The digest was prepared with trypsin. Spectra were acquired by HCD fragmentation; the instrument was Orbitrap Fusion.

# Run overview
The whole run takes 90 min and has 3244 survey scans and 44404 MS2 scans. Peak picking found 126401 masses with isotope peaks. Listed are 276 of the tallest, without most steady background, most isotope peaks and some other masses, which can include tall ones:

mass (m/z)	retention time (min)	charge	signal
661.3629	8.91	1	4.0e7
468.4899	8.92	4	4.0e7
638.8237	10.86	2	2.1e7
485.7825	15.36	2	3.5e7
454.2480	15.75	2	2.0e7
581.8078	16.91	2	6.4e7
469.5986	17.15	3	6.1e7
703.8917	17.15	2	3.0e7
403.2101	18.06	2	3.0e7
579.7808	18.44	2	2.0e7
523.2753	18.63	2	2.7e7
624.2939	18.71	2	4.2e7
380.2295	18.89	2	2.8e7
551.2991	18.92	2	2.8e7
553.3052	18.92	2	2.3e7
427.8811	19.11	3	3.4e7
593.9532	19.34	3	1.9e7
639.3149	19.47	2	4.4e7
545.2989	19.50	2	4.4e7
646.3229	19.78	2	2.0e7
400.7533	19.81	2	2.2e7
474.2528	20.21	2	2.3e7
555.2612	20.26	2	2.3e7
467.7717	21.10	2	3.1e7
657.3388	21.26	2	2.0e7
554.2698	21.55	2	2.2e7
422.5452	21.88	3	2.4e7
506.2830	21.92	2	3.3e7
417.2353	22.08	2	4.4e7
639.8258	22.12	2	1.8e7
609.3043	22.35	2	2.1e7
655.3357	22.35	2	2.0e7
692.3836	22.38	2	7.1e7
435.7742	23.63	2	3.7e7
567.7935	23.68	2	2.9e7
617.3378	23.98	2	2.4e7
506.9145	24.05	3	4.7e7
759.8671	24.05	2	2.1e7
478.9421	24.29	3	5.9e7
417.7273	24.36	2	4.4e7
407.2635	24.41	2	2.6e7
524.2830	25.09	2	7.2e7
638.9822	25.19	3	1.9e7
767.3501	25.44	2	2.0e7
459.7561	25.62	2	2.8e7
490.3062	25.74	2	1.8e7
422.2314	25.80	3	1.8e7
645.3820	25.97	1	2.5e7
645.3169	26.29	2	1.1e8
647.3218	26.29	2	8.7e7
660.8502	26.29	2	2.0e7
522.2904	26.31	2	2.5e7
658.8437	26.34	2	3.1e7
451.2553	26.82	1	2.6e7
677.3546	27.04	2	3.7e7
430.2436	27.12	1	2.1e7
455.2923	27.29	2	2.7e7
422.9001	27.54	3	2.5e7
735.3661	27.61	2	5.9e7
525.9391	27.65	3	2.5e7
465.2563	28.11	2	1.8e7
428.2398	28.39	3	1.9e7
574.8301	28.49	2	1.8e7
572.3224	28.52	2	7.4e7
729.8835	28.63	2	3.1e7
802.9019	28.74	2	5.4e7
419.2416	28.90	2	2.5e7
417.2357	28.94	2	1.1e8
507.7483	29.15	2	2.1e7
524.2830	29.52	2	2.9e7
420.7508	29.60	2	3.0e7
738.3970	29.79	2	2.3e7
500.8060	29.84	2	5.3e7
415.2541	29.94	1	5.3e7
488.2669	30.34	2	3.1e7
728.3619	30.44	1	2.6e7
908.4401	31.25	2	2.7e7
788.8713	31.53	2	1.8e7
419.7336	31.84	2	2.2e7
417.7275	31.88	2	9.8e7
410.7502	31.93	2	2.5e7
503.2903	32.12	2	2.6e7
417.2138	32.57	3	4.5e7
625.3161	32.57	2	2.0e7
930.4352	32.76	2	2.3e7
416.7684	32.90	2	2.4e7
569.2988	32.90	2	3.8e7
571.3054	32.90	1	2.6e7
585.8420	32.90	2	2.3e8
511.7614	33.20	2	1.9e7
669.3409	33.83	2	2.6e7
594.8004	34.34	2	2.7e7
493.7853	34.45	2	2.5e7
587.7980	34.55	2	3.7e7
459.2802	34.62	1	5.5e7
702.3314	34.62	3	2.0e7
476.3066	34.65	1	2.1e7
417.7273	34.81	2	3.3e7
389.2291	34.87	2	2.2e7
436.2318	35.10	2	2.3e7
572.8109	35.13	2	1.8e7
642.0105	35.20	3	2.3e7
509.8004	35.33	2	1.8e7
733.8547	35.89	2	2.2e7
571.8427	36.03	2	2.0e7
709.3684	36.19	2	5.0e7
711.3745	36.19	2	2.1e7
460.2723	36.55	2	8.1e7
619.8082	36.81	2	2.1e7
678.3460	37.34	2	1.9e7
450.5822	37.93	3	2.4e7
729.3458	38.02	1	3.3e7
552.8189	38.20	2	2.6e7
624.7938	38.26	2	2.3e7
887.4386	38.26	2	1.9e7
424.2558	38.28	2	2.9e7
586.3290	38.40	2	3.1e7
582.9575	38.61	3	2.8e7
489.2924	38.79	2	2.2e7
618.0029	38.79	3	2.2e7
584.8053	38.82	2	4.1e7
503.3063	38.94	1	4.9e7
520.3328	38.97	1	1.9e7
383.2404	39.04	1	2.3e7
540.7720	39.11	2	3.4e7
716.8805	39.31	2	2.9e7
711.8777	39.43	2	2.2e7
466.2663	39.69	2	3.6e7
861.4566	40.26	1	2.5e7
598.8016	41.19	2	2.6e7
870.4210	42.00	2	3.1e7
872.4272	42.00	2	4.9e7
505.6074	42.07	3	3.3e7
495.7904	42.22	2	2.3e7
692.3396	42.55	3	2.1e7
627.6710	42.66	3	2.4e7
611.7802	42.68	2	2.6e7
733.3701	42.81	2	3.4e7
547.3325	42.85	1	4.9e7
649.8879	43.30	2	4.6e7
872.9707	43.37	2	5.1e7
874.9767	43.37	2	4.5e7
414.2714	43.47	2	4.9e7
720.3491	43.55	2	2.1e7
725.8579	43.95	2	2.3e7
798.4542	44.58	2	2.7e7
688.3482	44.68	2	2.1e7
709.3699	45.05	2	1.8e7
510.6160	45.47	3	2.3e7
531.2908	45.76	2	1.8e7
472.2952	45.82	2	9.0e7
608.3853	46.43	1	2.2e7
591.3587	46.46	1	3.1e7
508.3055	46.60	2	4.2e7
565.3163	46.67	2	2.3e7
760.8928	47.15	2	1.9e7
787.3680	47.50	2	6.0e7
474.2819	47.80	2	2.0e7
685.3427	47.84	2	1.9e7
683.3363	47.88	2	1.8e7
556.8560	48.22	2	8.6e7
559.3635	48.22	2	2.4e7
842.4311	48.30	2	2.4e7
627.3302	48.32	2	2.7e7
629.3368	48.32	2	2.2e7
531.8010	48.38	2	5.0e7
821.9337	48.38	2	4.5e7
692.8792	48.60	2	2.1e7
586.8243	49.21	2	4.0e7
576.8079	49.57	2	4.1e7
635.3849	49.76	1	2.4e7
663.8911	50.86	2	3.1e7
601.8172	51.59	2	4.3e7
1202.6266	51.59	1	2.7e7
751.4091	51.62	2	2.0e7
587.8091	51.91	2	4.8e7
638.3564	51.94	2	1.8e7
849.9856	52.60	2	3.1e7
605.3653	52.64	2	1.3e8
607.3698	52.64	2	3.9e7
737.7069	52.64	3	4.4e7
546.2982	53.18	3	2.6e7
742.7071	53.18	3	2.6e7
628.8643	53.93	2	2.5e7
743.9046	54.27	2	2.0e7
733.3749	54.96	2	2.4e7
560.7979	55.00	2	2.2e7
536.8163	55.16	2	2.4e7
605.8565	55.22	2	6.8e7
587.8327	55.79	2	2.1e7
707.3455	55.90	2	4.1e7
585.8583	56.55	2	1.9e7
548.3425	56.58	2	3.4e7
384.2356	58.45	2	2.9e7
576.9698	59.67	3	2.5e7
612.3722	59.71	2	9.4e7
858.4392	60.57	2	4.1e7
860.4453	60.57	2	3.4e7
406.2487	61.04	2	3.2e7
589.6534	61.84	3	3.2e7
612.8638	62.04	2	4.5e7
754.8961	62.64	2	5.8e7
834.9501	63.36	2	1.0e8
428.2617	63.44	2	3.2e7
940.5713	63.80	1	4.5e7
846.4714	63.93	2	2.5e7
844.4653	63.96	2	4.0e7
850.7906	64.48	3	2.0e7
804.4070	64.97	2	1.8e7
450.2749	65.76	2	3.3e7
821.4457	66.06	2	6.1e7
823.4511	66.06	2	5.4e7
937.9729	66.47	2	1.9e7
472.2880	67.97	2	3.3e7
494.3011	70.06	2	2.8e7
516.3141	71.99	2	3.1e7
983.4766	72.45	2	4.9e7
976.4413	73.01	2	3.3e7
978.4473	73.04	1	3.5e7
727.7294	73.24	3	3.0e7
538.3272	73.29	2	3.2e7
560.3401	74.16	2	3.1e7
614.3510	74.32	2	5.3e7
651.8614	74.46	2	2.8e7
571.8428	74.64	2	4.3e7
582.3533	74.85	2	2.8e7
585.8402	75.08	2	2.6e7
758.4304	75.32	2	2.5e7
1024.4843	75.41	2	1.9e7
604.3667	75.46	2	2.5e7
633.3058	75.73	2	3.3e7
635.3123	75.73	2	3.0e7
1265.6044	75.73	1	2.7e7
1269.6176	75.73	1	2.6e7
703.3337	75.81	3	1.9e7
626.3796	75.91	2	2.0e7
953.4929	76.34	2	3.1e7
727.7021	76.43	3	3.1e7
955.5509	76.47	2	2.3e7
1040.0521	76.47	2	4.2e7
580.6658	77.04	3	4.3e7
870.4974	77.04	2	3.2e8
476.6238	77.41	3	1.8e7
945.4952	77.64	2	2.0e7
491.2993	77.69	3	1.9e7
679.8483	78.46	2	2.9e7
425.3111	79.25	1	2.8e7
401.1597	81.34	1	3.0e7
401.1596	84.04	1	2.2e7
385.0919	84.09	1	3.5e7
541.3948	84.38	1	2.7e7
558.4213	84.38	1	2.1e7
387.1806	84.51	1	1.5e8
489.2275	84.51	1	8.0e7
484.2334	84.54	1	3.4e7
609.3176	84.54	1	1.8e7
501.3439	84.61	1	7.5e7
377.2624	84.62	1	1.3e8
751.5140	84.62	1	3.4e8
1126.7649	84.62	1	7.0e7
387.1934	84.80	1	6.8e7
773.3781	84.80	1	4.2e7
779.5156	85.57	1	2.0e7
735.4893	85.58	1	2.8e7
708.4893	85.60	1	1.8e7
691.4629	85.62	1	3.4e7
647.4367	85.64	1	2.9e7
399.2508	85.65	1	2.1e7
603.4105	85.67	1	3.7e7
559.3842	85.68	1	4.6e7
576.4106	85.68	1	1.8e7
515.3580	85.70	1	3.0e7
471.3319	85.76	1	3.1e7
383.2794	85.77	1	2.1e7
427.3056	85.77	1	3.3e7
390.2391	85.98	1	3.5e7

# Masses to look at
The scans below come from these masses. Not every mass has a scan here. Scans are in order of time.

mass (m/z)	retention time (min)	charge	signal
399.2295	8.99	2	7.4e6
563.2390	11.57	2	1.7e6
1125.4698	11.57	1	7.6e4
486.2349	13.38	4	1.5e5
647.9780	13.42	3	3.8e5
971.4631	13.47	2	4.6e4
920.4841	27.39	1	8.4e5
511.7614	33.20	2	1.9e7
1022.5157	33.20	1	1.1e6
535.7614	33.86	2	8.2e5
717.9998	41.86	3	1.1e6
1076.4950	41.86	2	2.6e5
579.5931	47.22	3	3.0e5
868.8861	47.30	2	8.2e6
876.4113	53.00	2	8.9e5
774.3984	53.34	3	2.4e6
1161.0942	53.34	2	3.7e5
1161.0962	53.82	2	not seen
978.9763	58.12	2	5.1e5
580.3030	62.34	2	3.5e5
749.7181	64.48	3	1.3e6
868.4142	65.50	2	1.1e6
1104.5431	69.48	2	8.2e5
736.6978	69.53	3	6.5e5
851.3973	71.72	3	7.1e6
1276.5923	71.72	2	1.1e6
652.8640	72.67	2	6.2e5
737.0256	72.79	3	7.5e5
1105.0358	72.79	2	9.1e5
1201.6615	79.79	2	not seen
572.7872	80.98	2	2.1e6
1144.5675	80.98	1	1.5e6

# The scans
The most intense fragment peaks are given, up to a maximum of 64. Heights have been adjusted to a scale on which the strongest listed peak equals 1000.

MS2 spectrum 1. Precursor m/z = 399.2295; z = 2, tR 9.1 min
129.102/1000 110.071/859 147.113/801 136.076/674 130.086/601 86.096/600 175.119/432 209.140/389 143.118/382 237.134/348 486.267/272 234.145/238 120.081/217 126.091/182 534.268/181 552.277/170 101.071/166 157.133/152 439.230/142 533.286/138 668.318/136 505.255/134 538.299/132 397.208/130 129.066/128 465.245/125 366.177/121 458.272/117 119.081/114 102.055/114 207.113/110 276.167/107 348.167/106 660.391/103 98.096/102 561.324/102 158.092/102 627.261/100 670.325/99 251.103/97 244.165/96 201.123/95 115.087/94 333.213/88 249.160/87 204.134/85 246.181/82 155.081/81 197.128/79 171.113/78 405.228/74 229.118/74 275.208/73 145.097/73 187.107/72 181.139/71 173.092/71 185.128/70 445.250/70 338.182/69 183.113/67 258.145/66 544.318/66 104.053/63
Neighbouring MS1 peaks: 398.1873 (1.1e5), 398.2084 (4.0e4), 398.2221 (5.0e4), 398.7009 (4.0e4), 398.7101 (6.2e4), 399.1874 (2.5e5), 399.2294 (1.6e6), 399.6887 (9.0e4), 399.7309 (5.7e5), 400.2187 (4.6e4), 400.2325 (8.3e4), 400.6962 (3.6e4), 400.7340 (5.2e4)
Labelled peaks: y1 +K (147.113), y2 +V (246.181), y3 +S (333.213), y5 +EV (561.324), y6 +V (660.391), b2 +HV (237.134), b3 +E (366.177), b4 +V (465.245), b5 +S (552.277), y1-H2O (129.102), y1-NH3 (130.086), b3-H2O (348.167), b5-H2O (534.268), a2 (209.140), a3 (338.182), imm E (102.055), imm H (110.071)
Suggested sequence: HVEVSVK, probability 0.99

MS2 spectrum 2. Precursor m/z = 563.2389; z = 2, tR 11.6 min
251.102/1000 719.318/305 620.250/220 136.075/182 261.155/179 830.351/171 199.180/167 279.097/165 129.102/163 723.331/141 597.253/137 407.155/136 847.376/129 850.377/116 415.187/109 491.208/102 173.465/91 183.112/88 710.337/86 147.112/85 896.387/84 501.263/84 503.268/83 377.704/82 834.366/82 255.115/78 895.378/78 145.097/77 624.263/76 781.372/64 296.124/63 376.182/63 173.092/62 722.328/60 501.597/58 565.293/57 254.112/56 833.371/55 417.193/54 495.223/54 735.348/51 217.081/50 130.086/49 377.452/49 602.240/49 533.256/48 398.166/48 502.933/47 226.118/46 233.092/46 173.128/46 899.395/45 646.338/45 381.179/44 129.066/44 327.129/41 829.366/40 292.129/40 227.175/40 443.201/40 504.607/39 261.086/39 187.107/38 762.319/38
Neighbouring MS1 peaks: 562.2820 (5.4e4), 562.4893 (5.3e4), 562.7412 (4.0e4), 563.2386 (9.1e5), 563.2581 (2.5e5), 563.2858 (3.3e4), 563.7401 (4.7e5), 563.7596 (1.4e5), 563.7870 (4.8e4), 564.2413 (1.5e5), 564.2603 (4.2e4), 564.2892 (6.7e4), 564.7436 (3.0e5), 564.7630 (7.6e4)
Labelled peaks: y1 +K (147.112), y2 +N (261.155), y3 +D (376.182), y4 +D (491.208), y5 +E (620.250), y6 +V (719.318), y7 +Q (847.376), b2 +DY (279.097), b3 +Q (407.155), y1-H2O (129.102), y1-NH3 (130.086), y5-H2O (602.240), y7-H2O (829.366), y7-NH3 (830.351), y7-H2O^2+ (415.187), b2-H2O (261.086), a2 (251.102), int YQ (292.129), imm Y (136.075)
Suggested sequence: DYQVEDDNK, probability 0.99
Another precursor seems to contribute: AGTDAITDSM[+15.9949]K [z=2] - b2 (129.066), y3 (381.179), y5 (597.253), y6 (710.337), y7 (781.372)

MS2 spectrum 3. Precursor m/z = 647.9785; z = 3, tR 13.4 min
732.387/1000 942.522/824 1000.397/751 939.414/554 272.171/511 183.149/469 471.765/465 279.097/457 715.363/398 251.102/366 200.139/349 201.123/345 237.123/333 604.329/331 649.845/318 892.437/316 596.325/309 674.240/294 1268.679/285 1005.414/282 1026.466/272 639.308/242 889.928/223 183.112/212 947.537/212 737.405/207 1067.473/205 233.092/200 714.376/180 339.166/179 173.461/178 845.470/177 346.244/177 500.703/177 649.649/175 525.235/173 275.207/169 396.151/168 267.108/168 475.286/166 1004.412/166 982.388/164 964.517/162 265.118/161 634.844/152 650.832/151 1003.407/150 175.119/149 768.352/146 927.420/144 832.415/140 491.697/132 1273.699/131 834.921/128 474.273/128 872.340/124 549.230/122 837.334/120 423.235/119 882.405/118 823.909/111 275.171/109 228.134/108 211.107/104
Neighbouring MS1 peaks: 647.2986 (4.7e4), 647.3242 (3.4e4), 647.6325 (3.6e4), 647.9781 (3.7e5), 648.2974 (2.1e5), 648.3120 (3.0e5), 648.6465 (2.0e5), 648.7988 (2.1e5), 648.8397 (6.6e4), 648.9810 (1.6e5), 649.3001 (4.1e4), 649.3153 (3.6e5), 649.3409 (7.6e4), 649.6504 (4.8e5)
Labelled peaks: y2 +KK (275.207), y3 +A (346.244), y4 +E (475.286), y5 +E (604.329), y6 +Q (732.387), y7 +I (845.470), y7^2+ (423.235), y8 +P (942.522), y8^2+ (471.765), y11 +PTQ (1268.679), y11^2+ (634.844), y14^2+ +EEH (832.415), y15^2+ +D (889.928), b2 +YD (279.097), b5 +EEH (674.240), b7 +PT (872.340), b8 +Q (1000.397), b8^2+ (500.703), b9^2+ +P (549.230), y6-H2O (714.376), y6-NH3 (715.363), y14-NH3^2+ (823.909), b8-H2O (982.388), b8-H2O^2+ (491.697), a2 (251.102), int AK (200.139), int EH (267.108), int EEH (396.151)
Suggested sequence: YDEEHPTQPIQEEAKK, probability 0.99

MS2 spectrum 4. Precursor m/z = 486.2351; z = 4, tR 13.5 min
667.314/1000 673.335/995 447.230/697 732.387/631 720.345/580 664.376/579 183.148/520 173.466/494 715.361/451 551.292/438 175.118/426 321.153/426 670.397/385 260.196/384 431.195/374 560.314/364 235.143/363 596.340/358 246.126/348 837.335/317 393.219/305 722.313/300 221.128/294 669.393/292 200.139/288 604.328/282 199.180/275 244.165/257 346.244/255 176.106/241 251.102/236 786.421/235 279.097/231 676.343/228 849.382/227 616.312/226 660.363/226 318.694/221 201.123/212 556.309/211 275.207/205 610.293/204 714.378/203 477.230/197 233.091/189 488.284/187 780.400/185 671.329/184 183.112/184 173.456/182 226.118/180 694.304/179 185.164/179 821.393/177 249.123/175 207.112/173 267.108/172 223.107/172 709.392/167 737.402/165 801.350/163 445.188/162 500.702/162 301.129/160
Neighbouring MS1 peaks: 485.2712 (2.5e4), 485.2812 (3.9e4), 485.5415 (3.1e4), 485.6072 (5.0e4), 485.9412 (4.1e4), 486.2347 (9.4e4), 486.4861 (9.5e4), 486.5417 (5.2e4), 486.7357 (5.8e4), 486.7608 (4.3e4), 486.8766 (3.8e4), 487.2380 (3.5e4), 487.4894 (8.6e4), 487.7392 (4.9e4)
The same neutral mass as scan 3, in a different charge state and at about the same time. Recurring here: scan 3's b2, b8^2+, y2, y3, y5 and y6.
Labelled peaks: y2 +KK (275.207), y3 +A (346.244), y5 +EE (604.328), y6 +Q (732.387), b2 +YD (279.097), b8^2+ (500.702), y6-H2O (714.378), y6-NH3 (715.361), a2 (251.102)
Suggested sequence: YDEEHPTQPIQEEAKK, probability 0.90

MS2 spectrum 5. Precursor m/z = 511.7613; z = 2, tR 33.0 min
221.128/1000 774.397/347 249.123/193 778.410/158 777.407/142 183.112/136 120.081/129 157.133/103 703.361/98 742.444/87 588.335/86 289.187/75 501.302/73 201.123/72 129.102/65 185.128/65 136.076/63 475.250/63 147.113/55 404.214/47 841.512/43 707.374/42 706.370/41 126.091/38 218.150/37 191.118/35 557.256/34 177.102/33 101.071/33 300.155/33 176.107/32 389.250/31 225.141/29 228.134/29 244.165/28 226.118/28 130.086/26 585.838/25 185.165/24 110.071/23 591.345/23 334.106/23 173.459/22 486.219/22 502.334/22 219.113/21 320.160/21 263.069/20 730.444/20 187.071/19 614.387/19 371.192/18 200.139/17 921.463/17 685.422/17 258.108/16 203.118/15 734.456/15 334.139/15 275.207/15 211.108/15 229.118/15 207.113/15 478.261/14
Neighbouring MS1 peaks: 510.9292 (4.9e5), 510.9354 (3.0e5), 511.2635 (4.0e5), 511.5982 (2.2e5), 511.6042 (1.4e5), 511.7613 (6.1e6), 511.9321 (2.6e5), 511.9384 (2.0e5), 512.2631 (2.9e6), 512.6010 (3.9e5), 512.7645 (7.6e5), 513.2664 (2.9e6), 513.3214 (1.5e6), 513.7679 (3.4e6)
Labelled peaks: y1 +K (147.113), y2 +A (218.150), y3 +A (289.187), y4 +D (404.214), y5 +A (475.250), y6 +L (588.335), y7 +D (703.361), y8 +A (774.397), y9 +F (921.463), b2 +TF (249.123), b3 +A (320.160), y1-H2O (129.102), y1-NH3 (130.086), y2-H2O (200.139), y2-NH3 (201.123), a2 (221.128), int LA-CO (157.133), int LA (185.128), int AD (187.071), int FA-CO (191.118), int FA (219.113), int DL (229.118), int ADA (258.108), int ADL (300.155), int FAD (334.139), int ADLA (371.192), imm F (120.081)
Suggested sequence: TFADLADAAK, probability 0.99

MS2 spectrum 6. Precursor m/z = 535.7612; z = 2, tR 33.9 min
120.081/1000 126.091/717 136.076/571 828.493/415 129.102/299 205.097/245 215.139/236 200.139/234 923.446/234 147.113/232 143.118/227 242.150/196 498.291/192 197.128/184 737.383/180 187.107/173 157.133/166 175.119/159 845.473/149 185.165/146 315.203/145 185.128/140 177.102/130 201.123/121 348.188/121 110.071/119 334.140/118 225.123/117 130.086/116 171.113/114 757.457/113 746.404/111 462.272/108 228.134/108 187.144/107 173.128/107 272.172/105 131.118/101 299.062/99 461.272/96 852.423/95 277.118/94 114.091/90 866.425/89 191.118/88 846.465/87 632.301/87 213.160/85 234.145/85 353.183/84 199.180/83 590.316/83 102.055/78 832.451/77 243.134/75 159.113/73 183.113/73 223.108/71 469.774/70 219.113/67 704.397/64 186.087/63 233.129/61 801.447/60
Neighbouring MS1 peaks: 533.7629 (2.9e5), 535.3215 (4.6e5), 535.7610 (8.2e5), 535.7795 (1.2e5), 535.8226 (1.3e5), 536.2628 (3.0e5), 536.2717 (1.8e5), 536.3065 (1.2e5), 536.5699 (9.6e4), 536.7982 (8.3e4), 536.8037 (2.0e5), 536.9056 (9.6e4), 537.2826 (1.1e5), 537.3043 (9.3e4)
Labelled peaks: y1 +K (147.113), y2 +S (234.145), y3 +N (348.188), y4 +I (461.272), y5 +E (590.316), y6 +F (737.383), y7 +E (866.425), y8 +G (923.446), b2 +FG (205.097), b3 +E (334.140), y1-H2O (129.102), y1-NH3 (130.086), a2 (177.102), imm E (102.055), imm F (120.081)
Suggested sequence: FGEFEINSK, probability 0.99

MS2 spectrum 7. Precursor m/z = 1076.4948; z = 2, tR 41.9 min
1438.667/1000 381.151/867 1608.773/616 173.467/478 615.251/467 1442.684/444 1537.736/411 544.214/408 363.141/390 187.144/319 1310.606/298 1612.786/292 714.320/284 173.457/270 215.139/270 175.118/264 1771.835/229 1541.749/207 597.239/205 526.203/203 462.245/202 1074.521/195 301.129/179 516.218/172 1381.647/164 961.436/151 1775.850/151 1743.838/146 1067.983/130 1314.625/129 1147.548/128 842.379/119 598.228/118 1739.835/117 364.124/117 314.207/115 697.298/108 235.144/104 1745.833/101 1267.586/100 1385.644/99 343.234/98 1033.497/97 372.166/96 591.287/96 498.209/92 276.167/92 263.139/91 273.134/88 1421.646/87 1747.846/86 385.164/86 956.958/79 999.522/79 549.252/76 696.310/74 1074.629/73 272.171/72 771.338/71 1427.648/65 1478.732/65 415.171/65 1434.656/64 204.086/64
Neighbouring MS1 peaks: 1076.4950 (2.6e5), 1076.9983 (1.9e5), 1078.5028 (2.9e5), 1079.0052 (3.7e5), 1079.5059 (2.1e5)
Labelled peaks: y1 +R (175.118), y2 +T (276.167), y3 +W (462.245), y4 +E (591.287), y8 (1033.497), y9 +N (1147.548), y10 +Y (1310.606), y11 +A (1381.647), y12 +G (1438.667), y13 +V (1537.736), y14 +A (1608.773), y15 +Y (1771.835), b3 +ENH (381.151), b4 +Y (544.214), b5 +A (615.251), b6 +V (714.320), b7 +G (771.338), b8 +A (842.379), y12-NH3 (1421.646), b3-H2O (363.141), b3-NH3 (364.124), b4-H2O (526.203), b5-H2O (597.239), b5-NH3 (598.228), b6-H2O (696.310), b6-NH3 (697.298), a4 (516.218), p-NH3^2+ (1067.983), int HY-CO (273.134), int HY (301.129), int HYA (372.166), int NHY (415.171)
Suggested sequence: ENHYAVGAYNTNNLEWTR, probability 0.99

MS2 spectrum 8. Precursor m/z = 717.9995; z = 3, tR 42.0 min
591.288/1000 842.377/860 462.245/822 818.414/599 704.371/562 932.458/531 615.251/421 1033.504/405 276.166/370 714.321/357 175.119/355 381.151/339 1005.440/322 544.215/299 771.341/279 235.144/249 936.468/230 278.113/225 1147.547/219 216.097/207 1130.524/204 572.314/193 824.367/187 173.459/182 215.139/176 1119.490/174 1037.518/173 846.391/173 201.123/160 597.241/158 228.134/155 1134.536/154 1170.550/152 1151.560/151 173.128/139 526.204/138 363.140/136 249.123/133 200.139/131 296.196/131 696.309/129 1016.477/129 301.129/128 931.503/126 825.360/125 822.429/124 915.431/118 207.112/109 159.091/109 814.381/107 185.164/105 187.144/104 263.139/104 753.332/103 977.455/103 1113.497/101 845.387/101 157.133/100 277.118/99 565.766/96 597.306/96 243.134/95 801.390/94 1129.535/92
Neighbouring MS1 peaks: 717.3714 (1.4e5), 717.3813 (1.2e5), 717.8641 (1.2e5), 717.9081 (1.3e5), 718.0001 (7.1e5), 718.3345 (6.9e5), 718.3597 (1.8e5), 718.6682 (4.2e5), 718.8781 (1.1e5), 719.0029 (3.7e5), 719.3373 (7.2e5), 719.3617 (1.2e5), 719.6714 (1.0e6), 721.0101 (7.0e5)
Same neutral mass as scan 7, at another charge and at about the same time. Shared peaks include that scan's b7, b8, y1, y2, y3, y4, y8 and y9.
Labelled peaks: y1 +R (175.119), y2 +T (276.166), y3 +W (462.245), y4 +E (591.288), y5 +L (704.371), y6 +N (818.414), y7 +N (932.458), y8 +T (1033.504), y9 +N (1147.547), b3 +ENH (381.151), b4 +Y (544.215), b5 +A (615.251), b6 +V (714.321), b7 +G (771.341), b8 +A (842.377), b9 +Y (1005.440), b10 +N (1119.490), y6-NH3 (801.390), y7-NH3 (915.431), y8-NH3 (1016.477), y9-H2O (1129.535), y9-NH3 (1130.524), y9-NH3^2+ (565.766), b3-H2O (363.140), b4-H2O (526.204), b5-H2O (597.241), b6-H2O (696.309), b7-H2O (753.332), b8-H2O (824.367), a2 (216.097), a8 (814.381), int NL-CO (200.139), int LE-CO (215.139), int NL (228.134), int LE (243.134), int YN (278.113), int HY (301.129), imm W (159.091)
Suggested sequence: ENHYAVGAYNTNNLEWTR, probability 0.99

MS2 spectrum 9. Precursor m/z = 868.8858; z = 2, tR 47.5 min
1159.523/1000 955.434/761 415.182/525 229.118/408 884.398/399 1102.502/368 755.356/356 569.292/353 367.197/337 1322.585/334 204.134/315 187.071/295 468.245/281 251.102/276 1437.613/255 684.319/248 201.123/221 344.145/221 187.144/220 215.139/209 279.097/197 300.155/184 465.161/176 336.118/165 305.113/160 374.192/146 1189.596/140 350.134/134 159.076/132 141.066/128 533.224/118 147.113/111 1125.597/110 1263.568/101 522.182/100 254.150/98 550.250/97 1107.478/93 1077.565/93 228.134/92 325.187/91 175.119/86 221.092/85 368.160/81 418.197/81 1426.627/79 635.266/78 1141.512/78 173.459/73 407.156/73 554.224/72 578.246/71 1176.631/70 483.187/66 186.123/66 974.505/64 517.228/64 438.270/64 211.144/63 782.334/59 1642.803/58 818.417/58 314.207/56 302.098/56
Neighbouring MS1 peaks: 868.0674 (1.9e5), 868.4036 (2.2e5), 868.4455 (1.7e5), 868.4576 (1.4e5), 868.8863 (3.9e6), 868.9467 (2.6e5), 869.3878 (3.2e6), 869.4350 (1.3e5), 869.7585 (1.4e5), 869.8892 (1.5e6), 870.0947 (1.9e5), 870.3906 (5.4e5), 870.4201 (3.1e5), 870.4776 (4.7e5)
Labelled peaks: y1 +K (147.113), y2 +G (204.134), y3 +Y (367.197), y4 +T (468.245), y5 +T (569.292), y6 +D (684.319), y7 +A (755.356), y8 +E (884.398), y9 +A (955.434), y10 +F (1102.502), y11 +G (1159.523), y12 +Y (1322.585), y13 +D (1437.613), b2 +AD (187.071), b3 +I (300.155), b4 +D (415.182), b5 +Y (578.246), b6 +G (635.266), b7 +F (782.334), y2-H2O (186.123), y11-H2O (1141.512), a2 (159.076), a5 (550.250), int DI-CO (201.123), int YG (221.092), int DI (229.118), int DY-CO (251.102), int DY (279.097), int DYG (336.118), int DID (344.145), int YGF (368.160), int DYGF (483.187)
Suggested sequence: ADIDYGFAEADTTYGK, probability 0.99

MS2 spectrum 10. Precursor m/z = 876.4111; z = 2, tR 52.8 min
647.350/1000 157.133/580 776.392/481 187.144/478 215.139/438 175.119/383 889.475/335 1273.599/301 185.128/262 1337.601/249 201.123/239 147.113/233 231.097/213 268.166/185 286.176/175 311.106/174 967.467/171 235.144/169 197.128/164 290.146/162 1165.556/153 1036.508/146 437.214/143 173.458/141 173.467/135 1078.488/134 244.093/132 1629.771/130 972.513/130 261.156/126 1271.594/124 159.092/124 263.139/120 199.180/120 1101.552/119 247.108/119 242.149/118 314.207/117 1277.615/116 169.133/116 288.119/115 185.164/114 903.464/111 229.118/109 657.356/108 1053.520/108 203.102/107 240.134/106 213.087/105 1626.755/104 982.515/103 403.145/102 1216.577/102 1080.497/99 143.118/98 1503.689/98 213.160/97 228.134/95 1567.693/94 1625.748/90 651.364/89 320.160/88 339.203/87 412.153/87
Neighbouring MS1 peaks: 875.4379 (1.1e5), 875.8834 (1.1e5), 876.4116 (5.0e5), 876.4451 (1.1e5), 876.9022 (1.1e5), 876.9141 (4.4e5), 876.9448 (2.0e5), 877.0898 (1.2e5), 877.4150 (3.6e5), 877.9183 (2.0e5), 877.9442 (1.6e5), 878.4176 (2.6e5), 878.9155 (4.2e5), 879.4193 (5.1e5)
Labelled peaks: y1 +R (175.119), y2 +D (290.146), y3 +F (437.214), y5 +PL (647.350), y6 +E (776.392), y7 +I (889.475), y8 +M[+15.9949] (1036.508), y9 +E (1165.556), y11 +GD (1337.601), y13 +TE (1567.693), b2 +AI (185.128), b3 +T (286.176), y8-CH4SO (972.513), y9-CH4SO (1101.552), y10-CH4SO (1216.577), y11-CH4SO (1273.599), y13-CH4SO (1503.689), b3-H2O (268.166), a2 (157.133), int TEG (288.119), int TEGD (403.145)
Suggested sequence: AITEGDEM[+15.9949]IEPLFDR, probability 0.99

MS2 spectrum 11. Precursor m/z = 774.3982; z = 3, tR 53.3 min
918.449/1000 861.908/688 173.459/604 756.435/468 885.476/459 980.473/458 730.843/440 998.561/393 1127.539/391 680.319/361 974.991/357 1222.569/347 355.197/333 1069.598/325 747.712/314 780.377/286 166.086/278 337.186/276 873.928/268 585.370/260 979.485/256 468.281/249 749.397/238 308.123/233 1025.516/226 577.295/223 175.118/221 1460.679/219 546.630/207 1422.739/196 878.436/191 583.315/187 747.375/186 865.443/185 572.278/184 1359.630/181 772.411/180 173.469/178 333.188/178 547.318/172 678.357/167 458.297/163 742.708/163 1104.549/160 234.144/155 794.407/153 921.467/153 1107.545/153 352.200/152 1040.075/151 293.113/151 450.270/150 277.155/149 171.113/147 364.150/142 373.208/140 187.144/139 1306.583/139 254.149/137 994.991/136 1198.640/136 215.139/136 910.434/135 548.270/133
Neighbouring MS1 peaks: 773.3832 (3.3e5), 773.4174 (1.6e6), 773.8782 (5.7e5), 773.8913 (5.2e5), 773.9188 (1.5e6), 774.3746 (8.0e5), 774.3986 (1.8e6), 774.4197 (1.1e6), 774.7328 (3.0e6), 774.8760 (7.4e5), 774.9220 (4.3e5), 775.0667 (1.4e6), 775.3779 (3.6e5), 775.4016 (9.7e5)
Labelled peaks: y1 +R (175.118), y3 +GT (333.188), y5 +TL (547.318), y6 +M (678.357), y7 +A (749.397), y8 +E (878.436), y9 +T (979.485), y10 +Q (1107.545), y11 +D (1222.569), y12 +H (1359.630), y12^2+ (680.319), y13 +T (1460.679), y13^2+ (730.843), y14^2+ +V (780.377), y15^2+ +Y (861.908), y16^2+ +I (918.449), y17^2+ +I (974.991), y18^2+ +T (1025.516), y20^2+ +GT (1104.549), b2 +LG (171.113), b4 +TT (373.208), b3-H2O (254.149), b4-H2O (355.197), b5-H2O (468.281), int TI-CO (187.144), int TI (215.139), int IY (277.155)
Suggested sequence: LGTTIIYVTHDQTEAMTLGTR, probability 0.99

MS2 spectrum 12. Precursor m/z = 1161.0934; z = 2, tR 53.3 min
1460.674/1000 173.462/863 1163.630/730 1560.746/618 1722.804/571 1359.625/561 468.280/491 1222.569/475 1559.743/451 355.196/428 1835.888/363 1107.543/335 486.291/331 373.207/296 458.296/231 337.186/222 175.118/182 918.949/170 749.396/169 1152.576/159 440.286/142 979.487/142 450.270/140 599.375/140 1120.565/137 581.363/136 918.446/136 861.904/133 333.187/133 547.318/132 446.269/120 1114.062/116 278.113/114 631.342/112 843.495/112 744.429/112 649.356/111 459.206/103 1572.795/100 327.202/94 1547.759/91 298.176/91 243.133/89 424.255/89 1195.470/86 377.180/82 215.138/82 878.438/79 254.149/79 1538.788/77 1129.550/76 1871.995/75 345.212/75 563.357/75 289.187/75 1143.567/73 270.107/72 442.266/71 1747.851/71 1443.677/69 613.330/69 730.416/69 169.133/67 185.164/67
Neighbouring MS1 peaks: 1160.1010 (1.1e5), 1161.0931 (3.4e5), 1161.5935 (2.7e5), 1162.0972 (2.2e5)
The same neutral mass as scan 11, in a different charge state and at about the same time. Shared peaks include scan 11's y8, y9, y10, y11, y12, y13, y15^2+ and y16^2+.
Labelled peaks: y1 +R (175.118), y3 +GT (333.187), y4 +L (446.269), y5 +T (547.318), y7 +AM (749.396), y8 +E (878.438), y9 +T (979.487), y10 +Q (1107.543), y11 +D (1222.569), y12 +H (1359.625), y13 +T (1460.674), y14 +V (1559.743), y15 +Y (1722.804), y15^2+ (861.904), y16 +I (1835.888), y16^2+ (918.446), b4 (373.207), b5 +I (486.291), b6 +I (599.375), b14 (1572.795), b3-H2O (254.149), b4-H2O (355.196), b5-H2O (468.280), b6-H2O (581.363), b7-H2O (744.429), b8-H2O (843.495), a4 (345.212), a5 (458.296), p-NH3^2+ (1152.576), int TI (215.138), y16^2+ isotope (918.949), y14 isotope (1560.746)
Suggested sequence: LGTTIIYVTHDQTEAMTLGTR, probability 0.99

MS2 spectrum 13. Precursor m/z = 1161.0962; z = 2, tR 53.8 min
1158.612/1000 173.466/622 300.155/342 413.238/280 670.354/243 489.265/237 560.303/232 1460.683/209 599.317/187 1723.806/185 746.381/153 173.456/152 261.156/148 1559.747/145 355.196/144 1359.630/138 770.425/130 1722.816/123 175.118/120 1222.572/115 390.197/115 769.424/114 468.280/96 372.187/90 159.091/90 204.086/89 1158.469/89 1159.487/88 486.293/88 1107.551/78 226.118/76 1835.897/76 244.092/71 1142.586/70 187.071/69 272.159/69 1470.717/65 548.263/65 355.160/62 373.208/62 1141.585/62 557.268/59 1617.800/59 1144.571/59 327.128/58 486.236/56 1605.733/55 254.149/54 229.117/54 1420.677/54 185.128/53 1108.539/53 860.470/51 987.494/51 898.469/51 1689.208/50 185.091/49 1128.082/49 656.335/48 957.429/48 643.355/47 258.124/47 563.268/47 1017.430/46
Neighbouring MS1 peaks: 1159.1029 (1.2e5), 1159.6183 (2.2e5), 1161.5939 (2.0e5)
The same neutral mass as scan 11, at another charge. Shared peaks include that scan's b4, y1, y10, y11, y12 and y13.
Labelled peaks: y1 +R (175.118), y10 (1107.551), y11 +D (1222.572), y12 +H (1359.630), y13 +T (1460.683), y14 +V (1559.747), y15 +Y (1722.816), y16 +I (1835.897), b3 +LGT (272.159), b4 +T (373.208), b5 +I (486.293), b3-H2O (254.149), b4-H2O (355.196), b5-H2O (468.280), y15 isotope (1723.806)
Suggested sequence: LGTTIIYVTHDQTEAMTLGTR, probability 0.99

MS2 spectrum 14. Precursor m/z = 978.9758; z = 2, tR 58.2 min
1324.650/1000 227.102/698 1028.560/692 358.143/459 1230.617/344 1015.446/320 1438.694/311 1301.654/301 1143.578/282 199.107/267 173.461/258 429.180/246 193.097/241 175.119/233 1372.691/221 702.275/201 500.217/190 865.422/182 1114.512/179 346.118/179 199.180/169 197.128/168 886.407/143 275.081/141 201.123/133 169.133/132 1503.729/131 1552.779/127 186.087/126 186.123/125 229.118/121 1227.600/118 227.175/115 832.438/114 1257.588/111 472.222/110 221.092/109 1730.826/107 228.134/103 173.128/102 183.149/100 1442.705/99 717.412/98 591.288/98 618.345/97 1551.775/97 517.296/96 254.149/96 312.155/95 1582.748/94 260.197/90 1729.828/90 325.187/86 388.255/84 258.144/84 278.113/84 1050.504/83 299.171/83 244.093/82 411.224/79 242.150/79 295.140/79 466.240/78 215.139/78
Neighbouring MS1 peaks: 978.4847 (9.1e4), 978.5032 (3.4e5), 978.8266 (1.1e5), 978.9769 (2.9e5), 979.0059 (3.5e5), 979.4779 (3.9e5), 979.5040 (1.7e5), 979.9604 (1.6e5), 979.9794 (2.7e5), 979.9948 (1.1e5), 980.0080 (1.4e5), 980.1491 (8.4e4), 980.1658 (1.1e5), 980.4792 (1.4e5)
Labelled peaks: y1 +R (175.119), y4 +AGY (466.240), y7 +YQE (886.407), y8 +E (1015.446), y9 +V (1114.512), y10 +L (1227.600), y11 +P (1324.650), y12 +N (1438.694), y13 +L (1551.775), b2 +GY (221.092), b3 +G (278.113), a2 (193.097), int GQL (299.171), int LNP (325.187), y13 isotope (1552.779)
Suggested sequence: GYGQLNPLVEYQEAGYR, probability 0.99

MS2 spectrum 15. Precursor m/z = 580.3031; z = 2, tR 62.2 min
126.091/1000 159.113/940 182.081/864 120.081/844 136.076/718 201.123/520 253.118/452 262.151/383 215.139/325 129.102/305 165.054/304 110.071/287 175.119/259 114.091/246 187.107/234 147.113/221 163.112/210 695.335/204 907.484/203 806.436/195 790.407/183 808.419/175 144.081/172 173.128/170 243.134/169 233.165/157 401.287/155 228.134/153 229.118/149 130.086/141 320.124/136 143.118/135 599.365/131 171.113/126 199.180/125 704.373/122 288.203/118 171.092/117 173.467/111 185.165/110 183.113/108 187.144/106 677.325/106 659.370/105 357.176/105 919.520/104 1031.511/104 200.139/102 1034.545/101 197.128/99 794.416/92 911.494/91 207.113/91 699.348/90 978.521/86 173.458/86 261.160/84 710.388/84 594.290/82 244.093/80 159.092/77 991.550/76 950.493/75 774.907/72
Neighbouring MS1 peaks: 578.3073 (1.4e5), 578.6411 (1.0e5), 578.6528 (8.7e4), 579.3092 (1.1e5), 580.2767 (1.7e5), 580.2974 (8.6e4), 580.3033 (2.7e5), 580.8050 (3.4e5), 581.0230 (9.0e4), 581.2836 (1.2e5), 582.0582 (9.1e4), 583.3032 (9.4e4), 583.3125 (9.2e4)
Labelled peaks: y1 +Y (182.081), y2 +A (253.118), b2 +DL (229.118), b5 +DIH (594.290), b6 +T (695.335), b7 +I (808.419), b8 +V (907.484), b9 +A (978.521), b6-H2O (677.325), b7-H2O (790.407), a2 (201.123), imm H (110.071), imm Y (136.076)
Suggested sequence: DLDIHTIVAY, probability 0.99

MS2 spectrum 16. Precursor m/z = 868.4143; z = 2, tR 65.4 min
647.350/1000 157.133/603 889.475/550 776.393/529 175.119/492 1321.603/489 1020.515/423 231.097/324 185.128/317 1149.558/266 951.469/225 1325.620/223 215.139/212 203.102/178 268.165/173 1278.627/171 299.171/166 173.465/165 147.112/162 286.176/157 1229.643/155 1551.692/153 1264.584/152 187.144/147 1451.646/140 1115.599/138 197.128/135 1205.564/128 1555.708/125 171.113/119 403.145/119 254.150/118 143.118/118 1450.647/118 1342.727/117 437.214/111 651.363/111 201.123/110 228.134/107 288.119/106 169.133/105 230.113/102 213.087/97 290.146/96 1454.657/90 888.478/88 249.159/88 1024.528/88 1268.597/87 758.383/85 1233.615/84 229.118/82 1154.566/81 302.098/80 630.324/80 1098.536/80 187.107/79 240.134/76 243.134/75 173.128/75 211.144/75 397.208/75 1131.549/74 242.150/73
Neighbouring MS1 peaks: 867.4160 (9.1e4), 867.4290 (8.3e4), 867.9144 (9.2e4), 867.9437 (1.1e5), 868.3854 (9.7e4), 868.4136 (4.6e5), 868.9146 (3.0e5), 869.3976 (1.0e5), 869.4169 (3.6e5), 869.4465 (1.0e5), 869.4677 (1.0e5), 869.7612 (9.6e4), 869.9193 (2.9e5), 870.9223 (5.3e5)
Against scan 10, this peptide measures about 15.99 Da lighter. The peaks in common include that scan's b2, b3, y1, y2, y3, y5, y6 and y7. Moved by the same mass: that scan's y8 to 1020.515, y9 to 1149.558, y11 to 1321.603, y13 to 1551.692.
Labelled peaks: y1 +R (175.119), y2 +D (290.146), y3 +F (437.214), y5 +PL (647.350), y6 +E (776.393), y7 +I (889.475), y8 +M (1020.515), y9 +E (1149.558), y10 +D (1264.584), y11 +G (1321.603), y12 +E (1450.647), y13 +T (1551.692), b2 +AI (185.128), b3 +T (286.176), y5-NH3 (630.324), y6-H2O (758.383), y9-H2O (1131.549), b3-H2O (268.165), b4-H2O (397.208), a2 (157.133), int IT-CO (187.144), int IT-H2O (197.128), int TE-CO (203.102), int PL (211.144), int TE-H2O (213.087), int IT (215.139), int TE (231.097), int IE (243.134), int TEG (288.119), int EGD (302.098), int TEGD (403.145), y12 isotope (1451.646)
Suggested sequence: AITEGDEMIEPLFDR, probability 0.99

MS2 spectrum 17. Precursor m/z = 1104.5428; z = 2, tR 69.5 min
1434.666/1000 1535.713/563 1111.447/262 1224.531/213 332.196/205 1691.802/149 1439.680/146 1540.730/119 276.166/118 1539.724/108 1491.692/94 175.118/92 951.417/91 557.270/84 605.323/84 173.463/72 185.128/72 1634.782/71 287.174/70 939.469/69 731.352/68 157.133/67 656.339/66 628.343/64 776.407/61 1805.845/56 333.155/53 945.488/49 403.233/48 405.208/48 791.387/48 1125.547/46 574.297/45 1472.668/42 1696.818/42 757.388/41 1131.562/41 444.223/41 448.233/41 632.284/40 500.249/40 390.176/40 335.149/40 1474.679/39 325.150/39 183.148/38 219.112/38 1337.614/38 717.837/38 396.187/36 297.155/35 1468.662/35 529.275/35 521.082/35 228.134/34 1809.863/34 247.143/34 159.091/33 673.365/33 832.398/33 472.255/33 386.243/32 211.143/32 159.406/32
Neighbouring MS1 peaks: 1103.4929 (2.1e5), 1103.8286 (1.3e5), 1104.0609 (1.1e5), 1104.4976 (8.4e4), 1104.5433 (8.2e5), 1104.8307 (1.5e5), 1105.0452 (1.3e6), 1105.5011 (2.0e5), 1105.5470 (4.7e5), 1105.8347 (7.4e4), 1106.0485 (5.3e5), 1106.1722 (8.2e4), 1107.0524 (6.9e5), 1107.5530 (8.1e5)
Labelled peaks: y1 +R (175.118), y2 +T (276.166), y3 +E (405.208), y5 +SL (605.323), y7 +GE (791.387), y8 +C[+57.0215] (951.417), y9 +C[+57.0215] (1111.447), y10 +I (1224.531), y11 +I (1337.614), y12 +P (1434.666), y12^2+ (717.837), y13 +T (1535.713), y14 +V (1634.782), y15 +G (1691.802), y16 +N (1805.845), b2 +AL (185.128), b3 +F (332.196), b4 +A (403.233), b6 +NG (574.297), b7 +V (673.365), b5-NH3 (500.249), b6-NH3 (557.270), b7-NH3 (656.339), b8-NH3 (757.388), a2 (157.133), int PI-CO (183.148), int PI (211.143), int FA (219.112), int FAN (333.155), int FANG (390.176)
Suggested sequence: ALFANGVTPIIC[+57.0215]C[+57.0215]GESLETR, probability 0.99

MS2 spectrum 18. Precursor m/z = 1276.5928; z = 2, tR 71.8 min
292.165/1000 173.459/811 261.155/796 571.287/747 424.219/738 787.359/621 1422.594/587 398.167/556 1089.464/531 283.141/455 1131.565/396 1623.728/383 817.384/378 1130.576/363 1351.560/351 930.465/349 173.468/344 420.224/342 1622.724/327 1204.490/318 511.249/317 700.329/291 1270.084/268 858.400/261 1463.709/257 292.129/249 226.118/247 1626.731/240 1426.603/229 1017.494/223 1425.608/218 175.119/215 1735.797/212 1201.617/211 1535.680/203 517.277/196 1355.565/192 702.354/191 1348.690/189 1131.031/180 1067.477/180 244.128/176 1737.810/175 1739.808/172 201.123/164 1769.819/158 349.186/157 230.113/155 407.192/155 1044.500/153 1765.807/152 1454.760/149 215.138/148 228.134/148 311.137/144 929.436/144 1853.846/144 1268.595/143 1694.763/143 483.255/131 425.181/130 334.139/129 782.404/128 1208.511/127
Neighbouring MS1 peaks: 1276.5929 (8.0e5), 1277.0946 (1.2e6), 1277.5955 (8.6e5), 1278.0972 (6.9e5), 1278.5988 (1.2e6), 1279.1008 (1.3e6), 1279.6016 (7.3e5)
Labelled peaks: y2 +NK (261.155), y3 +Y (424.219), y4 +F (571.287), y5 +E (700.329), y6 +S (787.359), y7 +A (858.400), y8 +A (929.436), y9 +C[+57.0215] (1089.464), y10 +D (1204.490), y11 +F (1351.560), y12 +A (1422.594), y13 +I (1535.680), y14 +S (1622.724), y15 +I (1735.797), y20^2+ (1131.031), b3 +AGY (292.129), b4 +K (420.224), b5 +P (517.277), b7 +GQ (702.354), b8 +D (817.384), b9 +I (930.465), b10 +S (1017.494), b11 +I (1130.576), b12 +A (1201.617), b13 +F (1348.690), b14 +D (1463.709), b15 +C[+57.0215] (1623.728), b17 +AA (1765.807), y2-NH3 (244.128), y3-NH3 (407.192), int IS (201.123), int AAS (230.113), int PGQ (283.141), int YK (292.165), int FY (311.137), int AFD (334.139), int GYK (349.186), int PGQD (398.167), int FYN (425.181), int PGQDI (511.249)
Suggested sequence: AGYKPGQDISIAFDC[+57.0215]AASEFYNK, probability 0.99

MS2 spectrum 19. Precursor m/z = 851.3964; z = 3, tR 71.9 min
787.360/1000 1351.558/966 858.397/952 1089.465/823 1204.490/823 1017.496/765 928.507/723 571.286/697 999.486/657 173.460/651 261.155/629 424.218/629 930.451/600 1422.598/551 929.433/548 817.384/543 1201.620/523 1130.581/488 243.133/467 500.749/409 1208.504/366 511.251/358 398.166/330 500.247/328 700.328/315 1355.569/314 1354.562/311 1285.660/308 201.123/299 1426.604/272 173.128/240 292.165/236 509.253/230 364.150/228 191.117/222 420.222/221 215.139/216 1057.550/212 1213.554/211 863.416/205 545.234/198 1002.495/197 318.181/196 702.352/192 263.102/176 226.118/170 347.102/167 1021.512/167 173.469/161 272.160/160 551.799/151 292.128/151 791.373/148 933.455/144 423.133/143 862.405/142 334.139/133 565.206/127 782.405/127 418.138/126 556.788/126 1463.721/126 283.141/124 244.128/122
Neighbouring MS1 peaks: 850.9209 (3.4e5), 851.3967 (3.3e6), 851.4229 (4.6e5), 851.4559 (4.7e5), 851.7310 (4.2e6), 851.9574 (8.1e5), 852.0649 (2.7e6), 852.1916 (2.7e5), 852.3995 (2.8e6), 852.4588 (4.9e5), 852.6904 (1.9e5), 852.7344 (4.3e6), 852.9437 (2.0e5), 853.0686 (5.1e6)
The same neutral mass as scan 18, in a different charge state and at about the same time. Shared peaks include scan 18's y5, y6, y7, y8, y9, y10, y11 and y12.
Labelled peaks: y2 +NK (261.155), y3 +Y (424.218), y4 +F (571.286), y5 +E (700.328), y6 +S (787.360), y7 +A (858.397), y8 +A (929.433), y9 +C[+57.0215] (1089.465), y9^2+ (545.234), y10 +D (1204.490), y11 +F (1351.558), y12 +A (1422.598), b3 +AGY (292.128), b4 +K (420.222), b7 +PGQ (702.352), b8 +D (817.384), b10 +IS (1017.496), b10^2+ (509.253), b11 +I (1130.581), b12 +A (1201.620), b14 +FD (1463.721), y2-NH3 (244.128), b5-NH3 (500.247), b10-H2O (999.486), b11-H2O^2+ (556.788), int IS-CO (173.128), int IS (201.123), int FD (263.102), int SIA (272.160), int PGQ (283.141), int YK (292.165), int AFD (334.139), int DC[+57.0215]A (347.102), int SEF (364.150), int PGQD (398.166), int DC[+57.0215]AA (418.138), int FDC[+57.0215] (423.133), int PGQDI (511.251)
Suggested sequence: AGYKPGQDISIAFDC[+57.0215]AASEFYNK, probability 0.99

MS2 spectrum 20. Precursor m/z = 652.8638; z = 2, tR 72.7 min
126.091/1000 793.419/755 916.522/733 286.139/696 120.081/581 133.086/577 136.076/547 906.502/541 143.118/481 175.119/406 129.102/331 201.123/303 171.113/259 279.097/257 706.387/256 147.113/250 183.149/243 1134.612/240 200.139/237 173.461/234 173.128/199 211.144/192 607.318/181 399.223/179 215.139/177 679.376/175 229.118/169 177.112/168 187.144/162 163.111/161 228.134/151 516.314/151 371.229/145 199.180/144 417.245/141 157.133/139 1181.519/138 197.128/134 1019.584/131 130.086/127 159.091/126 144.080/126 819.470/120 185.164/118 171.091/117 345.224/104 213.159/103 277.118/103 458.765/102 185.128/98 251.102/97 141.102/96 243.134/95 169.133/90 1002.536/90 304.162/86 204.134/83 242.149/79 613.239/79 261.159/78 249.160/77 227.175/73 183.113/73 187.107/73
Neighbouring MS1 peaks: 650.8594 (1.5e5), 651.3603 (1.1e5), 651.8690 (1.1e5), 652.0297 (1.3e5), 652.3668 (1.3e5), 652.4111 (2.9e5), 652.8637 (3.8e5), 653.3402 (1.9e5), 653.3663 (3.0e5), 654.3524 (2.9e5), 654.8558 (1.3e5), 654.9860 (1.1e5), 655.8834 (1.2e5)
Labelled peaks: no assignments
Suggested sequence: unknown

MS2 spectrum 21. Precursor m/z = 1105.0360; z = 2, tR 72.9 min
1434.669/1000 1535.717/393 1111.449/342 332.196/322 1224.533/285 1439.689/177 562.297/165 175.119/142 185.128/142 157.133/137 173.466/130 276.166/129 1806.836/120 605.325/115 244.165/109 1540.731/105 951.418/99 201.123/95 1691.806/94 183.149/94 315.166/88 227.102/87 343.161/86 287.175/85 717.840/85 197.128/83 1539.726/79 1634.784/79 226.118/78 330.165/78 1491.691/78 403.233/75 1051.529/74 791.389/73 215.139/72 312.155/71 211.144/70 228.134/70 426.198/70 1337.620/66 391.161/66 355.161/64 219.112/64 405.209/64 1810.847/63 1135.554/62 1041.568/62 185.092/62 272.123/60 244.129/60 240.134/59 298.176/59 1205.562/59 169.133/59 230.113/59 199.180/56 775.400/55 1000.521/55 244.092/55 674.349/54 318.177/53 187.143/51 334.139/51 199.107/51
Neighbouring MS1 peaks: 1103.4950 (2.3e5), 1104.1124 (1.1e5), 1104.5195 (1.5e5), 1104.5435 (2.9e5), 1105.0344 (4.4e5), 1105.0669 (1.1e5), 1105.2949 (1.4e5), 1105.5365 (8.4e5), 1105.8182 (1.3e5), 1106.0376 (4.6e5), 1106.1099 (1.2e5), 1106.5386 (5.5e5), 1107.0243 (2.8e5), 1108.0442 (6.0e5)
Compared with scan 17, this peptide measures about 0.99 Da heavier. The peaks in common include scan 17's y8, y9, y10, y11, y12, y12^2+, y13 and y14. Moved by the same mass: scan 17's b7 to 674.349, y16 to 1806.836.
Labelled peaks: y1 +R (175.119), y2 +T (276.166), y3 +E (405.209), y5 +SL (605.325), y7 +GE (791.389), y8 +C[+57.0215] (951.418), y9 +C[+57.0215] (1111.449), y10 +I (1224.533), y11 +I (1337.620), y12 +P (1434.669), y12^2+ (717.840), y13 +T (1535.717), y14 +V (1634.784), y16 +N[+0.9840]G (1806.836), b2 +AL (185.128), b3 +F (332.196), b4 +A (403.233), b7 +N[+0.9840]GV (674.349), b8 +T (775.400), a2 (157.133), int PI-CO (183.149), int TP (199.107), int VT (201.123), int PI (211.144), int FA (219.112), int AN[+0.9840]G (244.092), int N[+0.9840]GV (272.123), int VTP (298.176), int ESL-H2O (312.155), int ESL (330.165), int FAN[+0.9840] (334.139), int AN[+0.9840]GV (343.161), int FAN[+0.9840]G (391.161)
Suggested sequence: ALFAN[+0.9840]GVTPIIC[+57.0215]C[+57.0215]GESLETR, probability 0.99

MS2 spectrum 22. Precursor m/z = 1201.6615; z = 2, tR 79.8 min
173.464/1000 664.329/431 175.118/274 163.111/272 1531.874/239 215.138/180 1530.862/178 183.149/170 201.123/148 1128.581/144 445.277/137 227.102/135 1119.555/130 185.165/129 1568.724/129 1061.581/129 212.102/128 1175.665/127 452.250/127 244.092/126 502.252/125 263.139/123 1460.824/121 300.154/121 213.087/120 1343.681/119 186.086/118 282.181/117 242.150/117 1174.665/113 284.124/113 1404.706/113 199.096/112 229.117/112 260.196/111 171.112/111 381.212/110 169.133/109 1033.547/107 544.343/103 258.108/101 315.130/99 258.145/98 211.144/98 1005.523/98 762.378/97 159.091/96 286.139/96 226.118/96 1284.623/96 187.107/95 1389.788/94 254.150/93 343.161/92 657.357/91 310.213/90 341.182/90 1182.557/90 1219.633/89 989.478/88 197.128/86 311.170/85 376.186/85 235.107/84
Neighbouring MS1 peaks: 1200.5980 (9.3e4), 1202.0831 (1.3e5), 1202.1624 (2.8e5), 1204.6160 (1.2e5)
Labelled peaks: y2 +IK (260.196), y4 +AN (445.277), y5 +V (544.343), y10 (1061.581), y11 +L (1174.665), y15 (1530.862), b3-H2O (254.150), y11 isotope (1175.665), y15 isotope (1531.874)
Suggested sequence: SALQNATSVAATLLTTESVVANIK, probability 0.90

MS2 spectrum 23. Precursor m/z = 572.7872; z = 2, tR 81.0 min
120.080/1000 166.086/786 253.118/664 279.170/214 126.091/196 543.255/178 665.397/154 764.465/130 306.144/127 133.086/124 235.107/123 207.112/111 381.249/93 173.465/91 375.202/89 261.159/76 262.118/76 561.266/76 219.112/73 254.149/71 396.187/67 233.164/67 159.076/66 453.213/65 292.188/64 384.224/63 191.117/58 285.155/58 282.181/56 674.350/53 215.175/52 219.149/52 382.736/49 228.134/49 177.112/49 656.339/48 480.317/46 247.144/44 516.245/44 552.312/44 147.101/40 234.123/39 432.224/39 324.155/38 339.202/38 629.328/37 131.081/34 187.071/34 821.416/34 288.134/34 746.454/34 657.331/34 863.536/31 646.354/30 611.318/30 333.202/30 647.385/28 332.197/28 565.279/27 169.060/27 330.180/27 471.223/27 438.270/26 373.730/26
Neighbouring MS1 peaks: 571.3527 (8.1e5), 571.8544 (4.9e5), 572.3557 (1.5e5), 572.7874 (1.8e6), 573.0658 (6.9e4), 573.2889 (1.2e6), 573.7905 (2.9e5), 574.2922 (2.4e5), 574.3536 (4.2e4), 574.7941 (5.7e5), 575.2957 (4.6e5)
Labelled peaks: y1 +F (166.086), y2 +S (253.118), y3 +A (324.155), y4 +F (471.223), b2 +EG (187.071), b5 +INF (561.266), b6 +I (674.350), b7 +F (821.416), y2-H2O (235.107), y3-H2O (306.144), y4-H2O (453.213), b2-H2O (169.060), b4-H2O (396.187), b5-H2O (543.255), b6-H2O (656.339), a2 (159.076), a6 (646.354), int FA-CO (191.117), int FA (219.112), int IN (228.134), int FI-CO (233.164), int NF-CO (234.123), int FI (261.159), int NF (262.118), int GIN (285.155), int IFA (332.197), int INF (375.202), int GINF (432.224), imm F (120.080)
Suggested sequence: EGINFIFASF, probability 0.99

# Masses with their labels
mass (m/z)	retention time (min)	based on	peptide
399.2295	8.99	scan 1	HVEVSVK
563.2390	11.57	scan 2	DYQVEDDNK
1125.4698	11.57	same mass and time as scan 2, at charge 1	DYQVEDDNK
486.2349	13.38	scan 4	YDEEHPTQPIQEEAKK
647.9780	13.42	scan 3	YDEEHPTQPIQEEAKK
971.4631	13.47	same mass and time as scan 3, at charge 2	YDEEHPTQPIQEEAKK
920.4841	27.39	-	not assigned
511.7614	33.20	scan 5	TFADLADAAK
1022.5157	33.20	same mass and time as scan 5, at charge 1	TFADLADAAK
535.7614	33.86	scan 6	FGEFEINSK
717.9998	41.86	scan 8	ENHYAVGAYNTNNLEWTR
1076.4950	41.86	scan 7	ENHYAVGAYNTNNLEWTR
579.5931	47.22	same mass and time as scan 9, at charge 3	ADIDYGFAEADTTYGK
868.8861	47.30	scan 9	ADIDYGFAEADTTYGK
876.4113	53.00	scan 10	AITEGDEM[+15.9949]IEPLFDR
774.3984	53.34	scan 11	LGTTIIYVTHDQTEAMTLGTR
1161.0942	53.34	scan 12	LGTTIIYVTHDQTEAMTLGTR
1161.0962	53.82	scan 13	LGTTIIYVTHDQTEAMTLGTR
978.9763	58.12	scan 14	GYGQLNPLVEYQEAGYR
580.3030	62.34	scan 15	DLDIHTIVAY
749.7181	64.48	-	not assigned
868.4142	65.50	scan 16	AITEGDEMIEPLFDR
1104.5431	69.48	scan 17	ALFANGVTPIIC[+57.0215]C[+57.0215]GESLETR
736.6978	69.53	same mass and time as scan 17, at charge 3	ALFANGVTPIIC[+57.0215]C[+57.0215]GESLETR
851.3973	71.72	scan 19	AGYKPGQDISIAFDC[+57.0215]AASEFYNK
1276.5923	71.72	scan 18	AGYKPGQDISIAFDC[+57.0215]AASEFYNK
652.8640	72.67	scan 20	not assigned
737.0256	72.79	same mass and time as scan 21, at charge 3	ALFAN[+0.9840]GVTPIIC[+57.0215]C[+57.0215]GESLETR
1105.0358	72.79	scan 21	ALFAN[+0.9840]GVTPIIC[+57.0215]C[+57.0215]GESLETR
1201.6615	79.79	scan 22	SALQNATSVAATLLTTESVVANIK
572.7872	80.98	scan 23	EGINFIFASF
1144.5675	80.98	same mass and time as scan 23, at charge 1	EGINFIFASF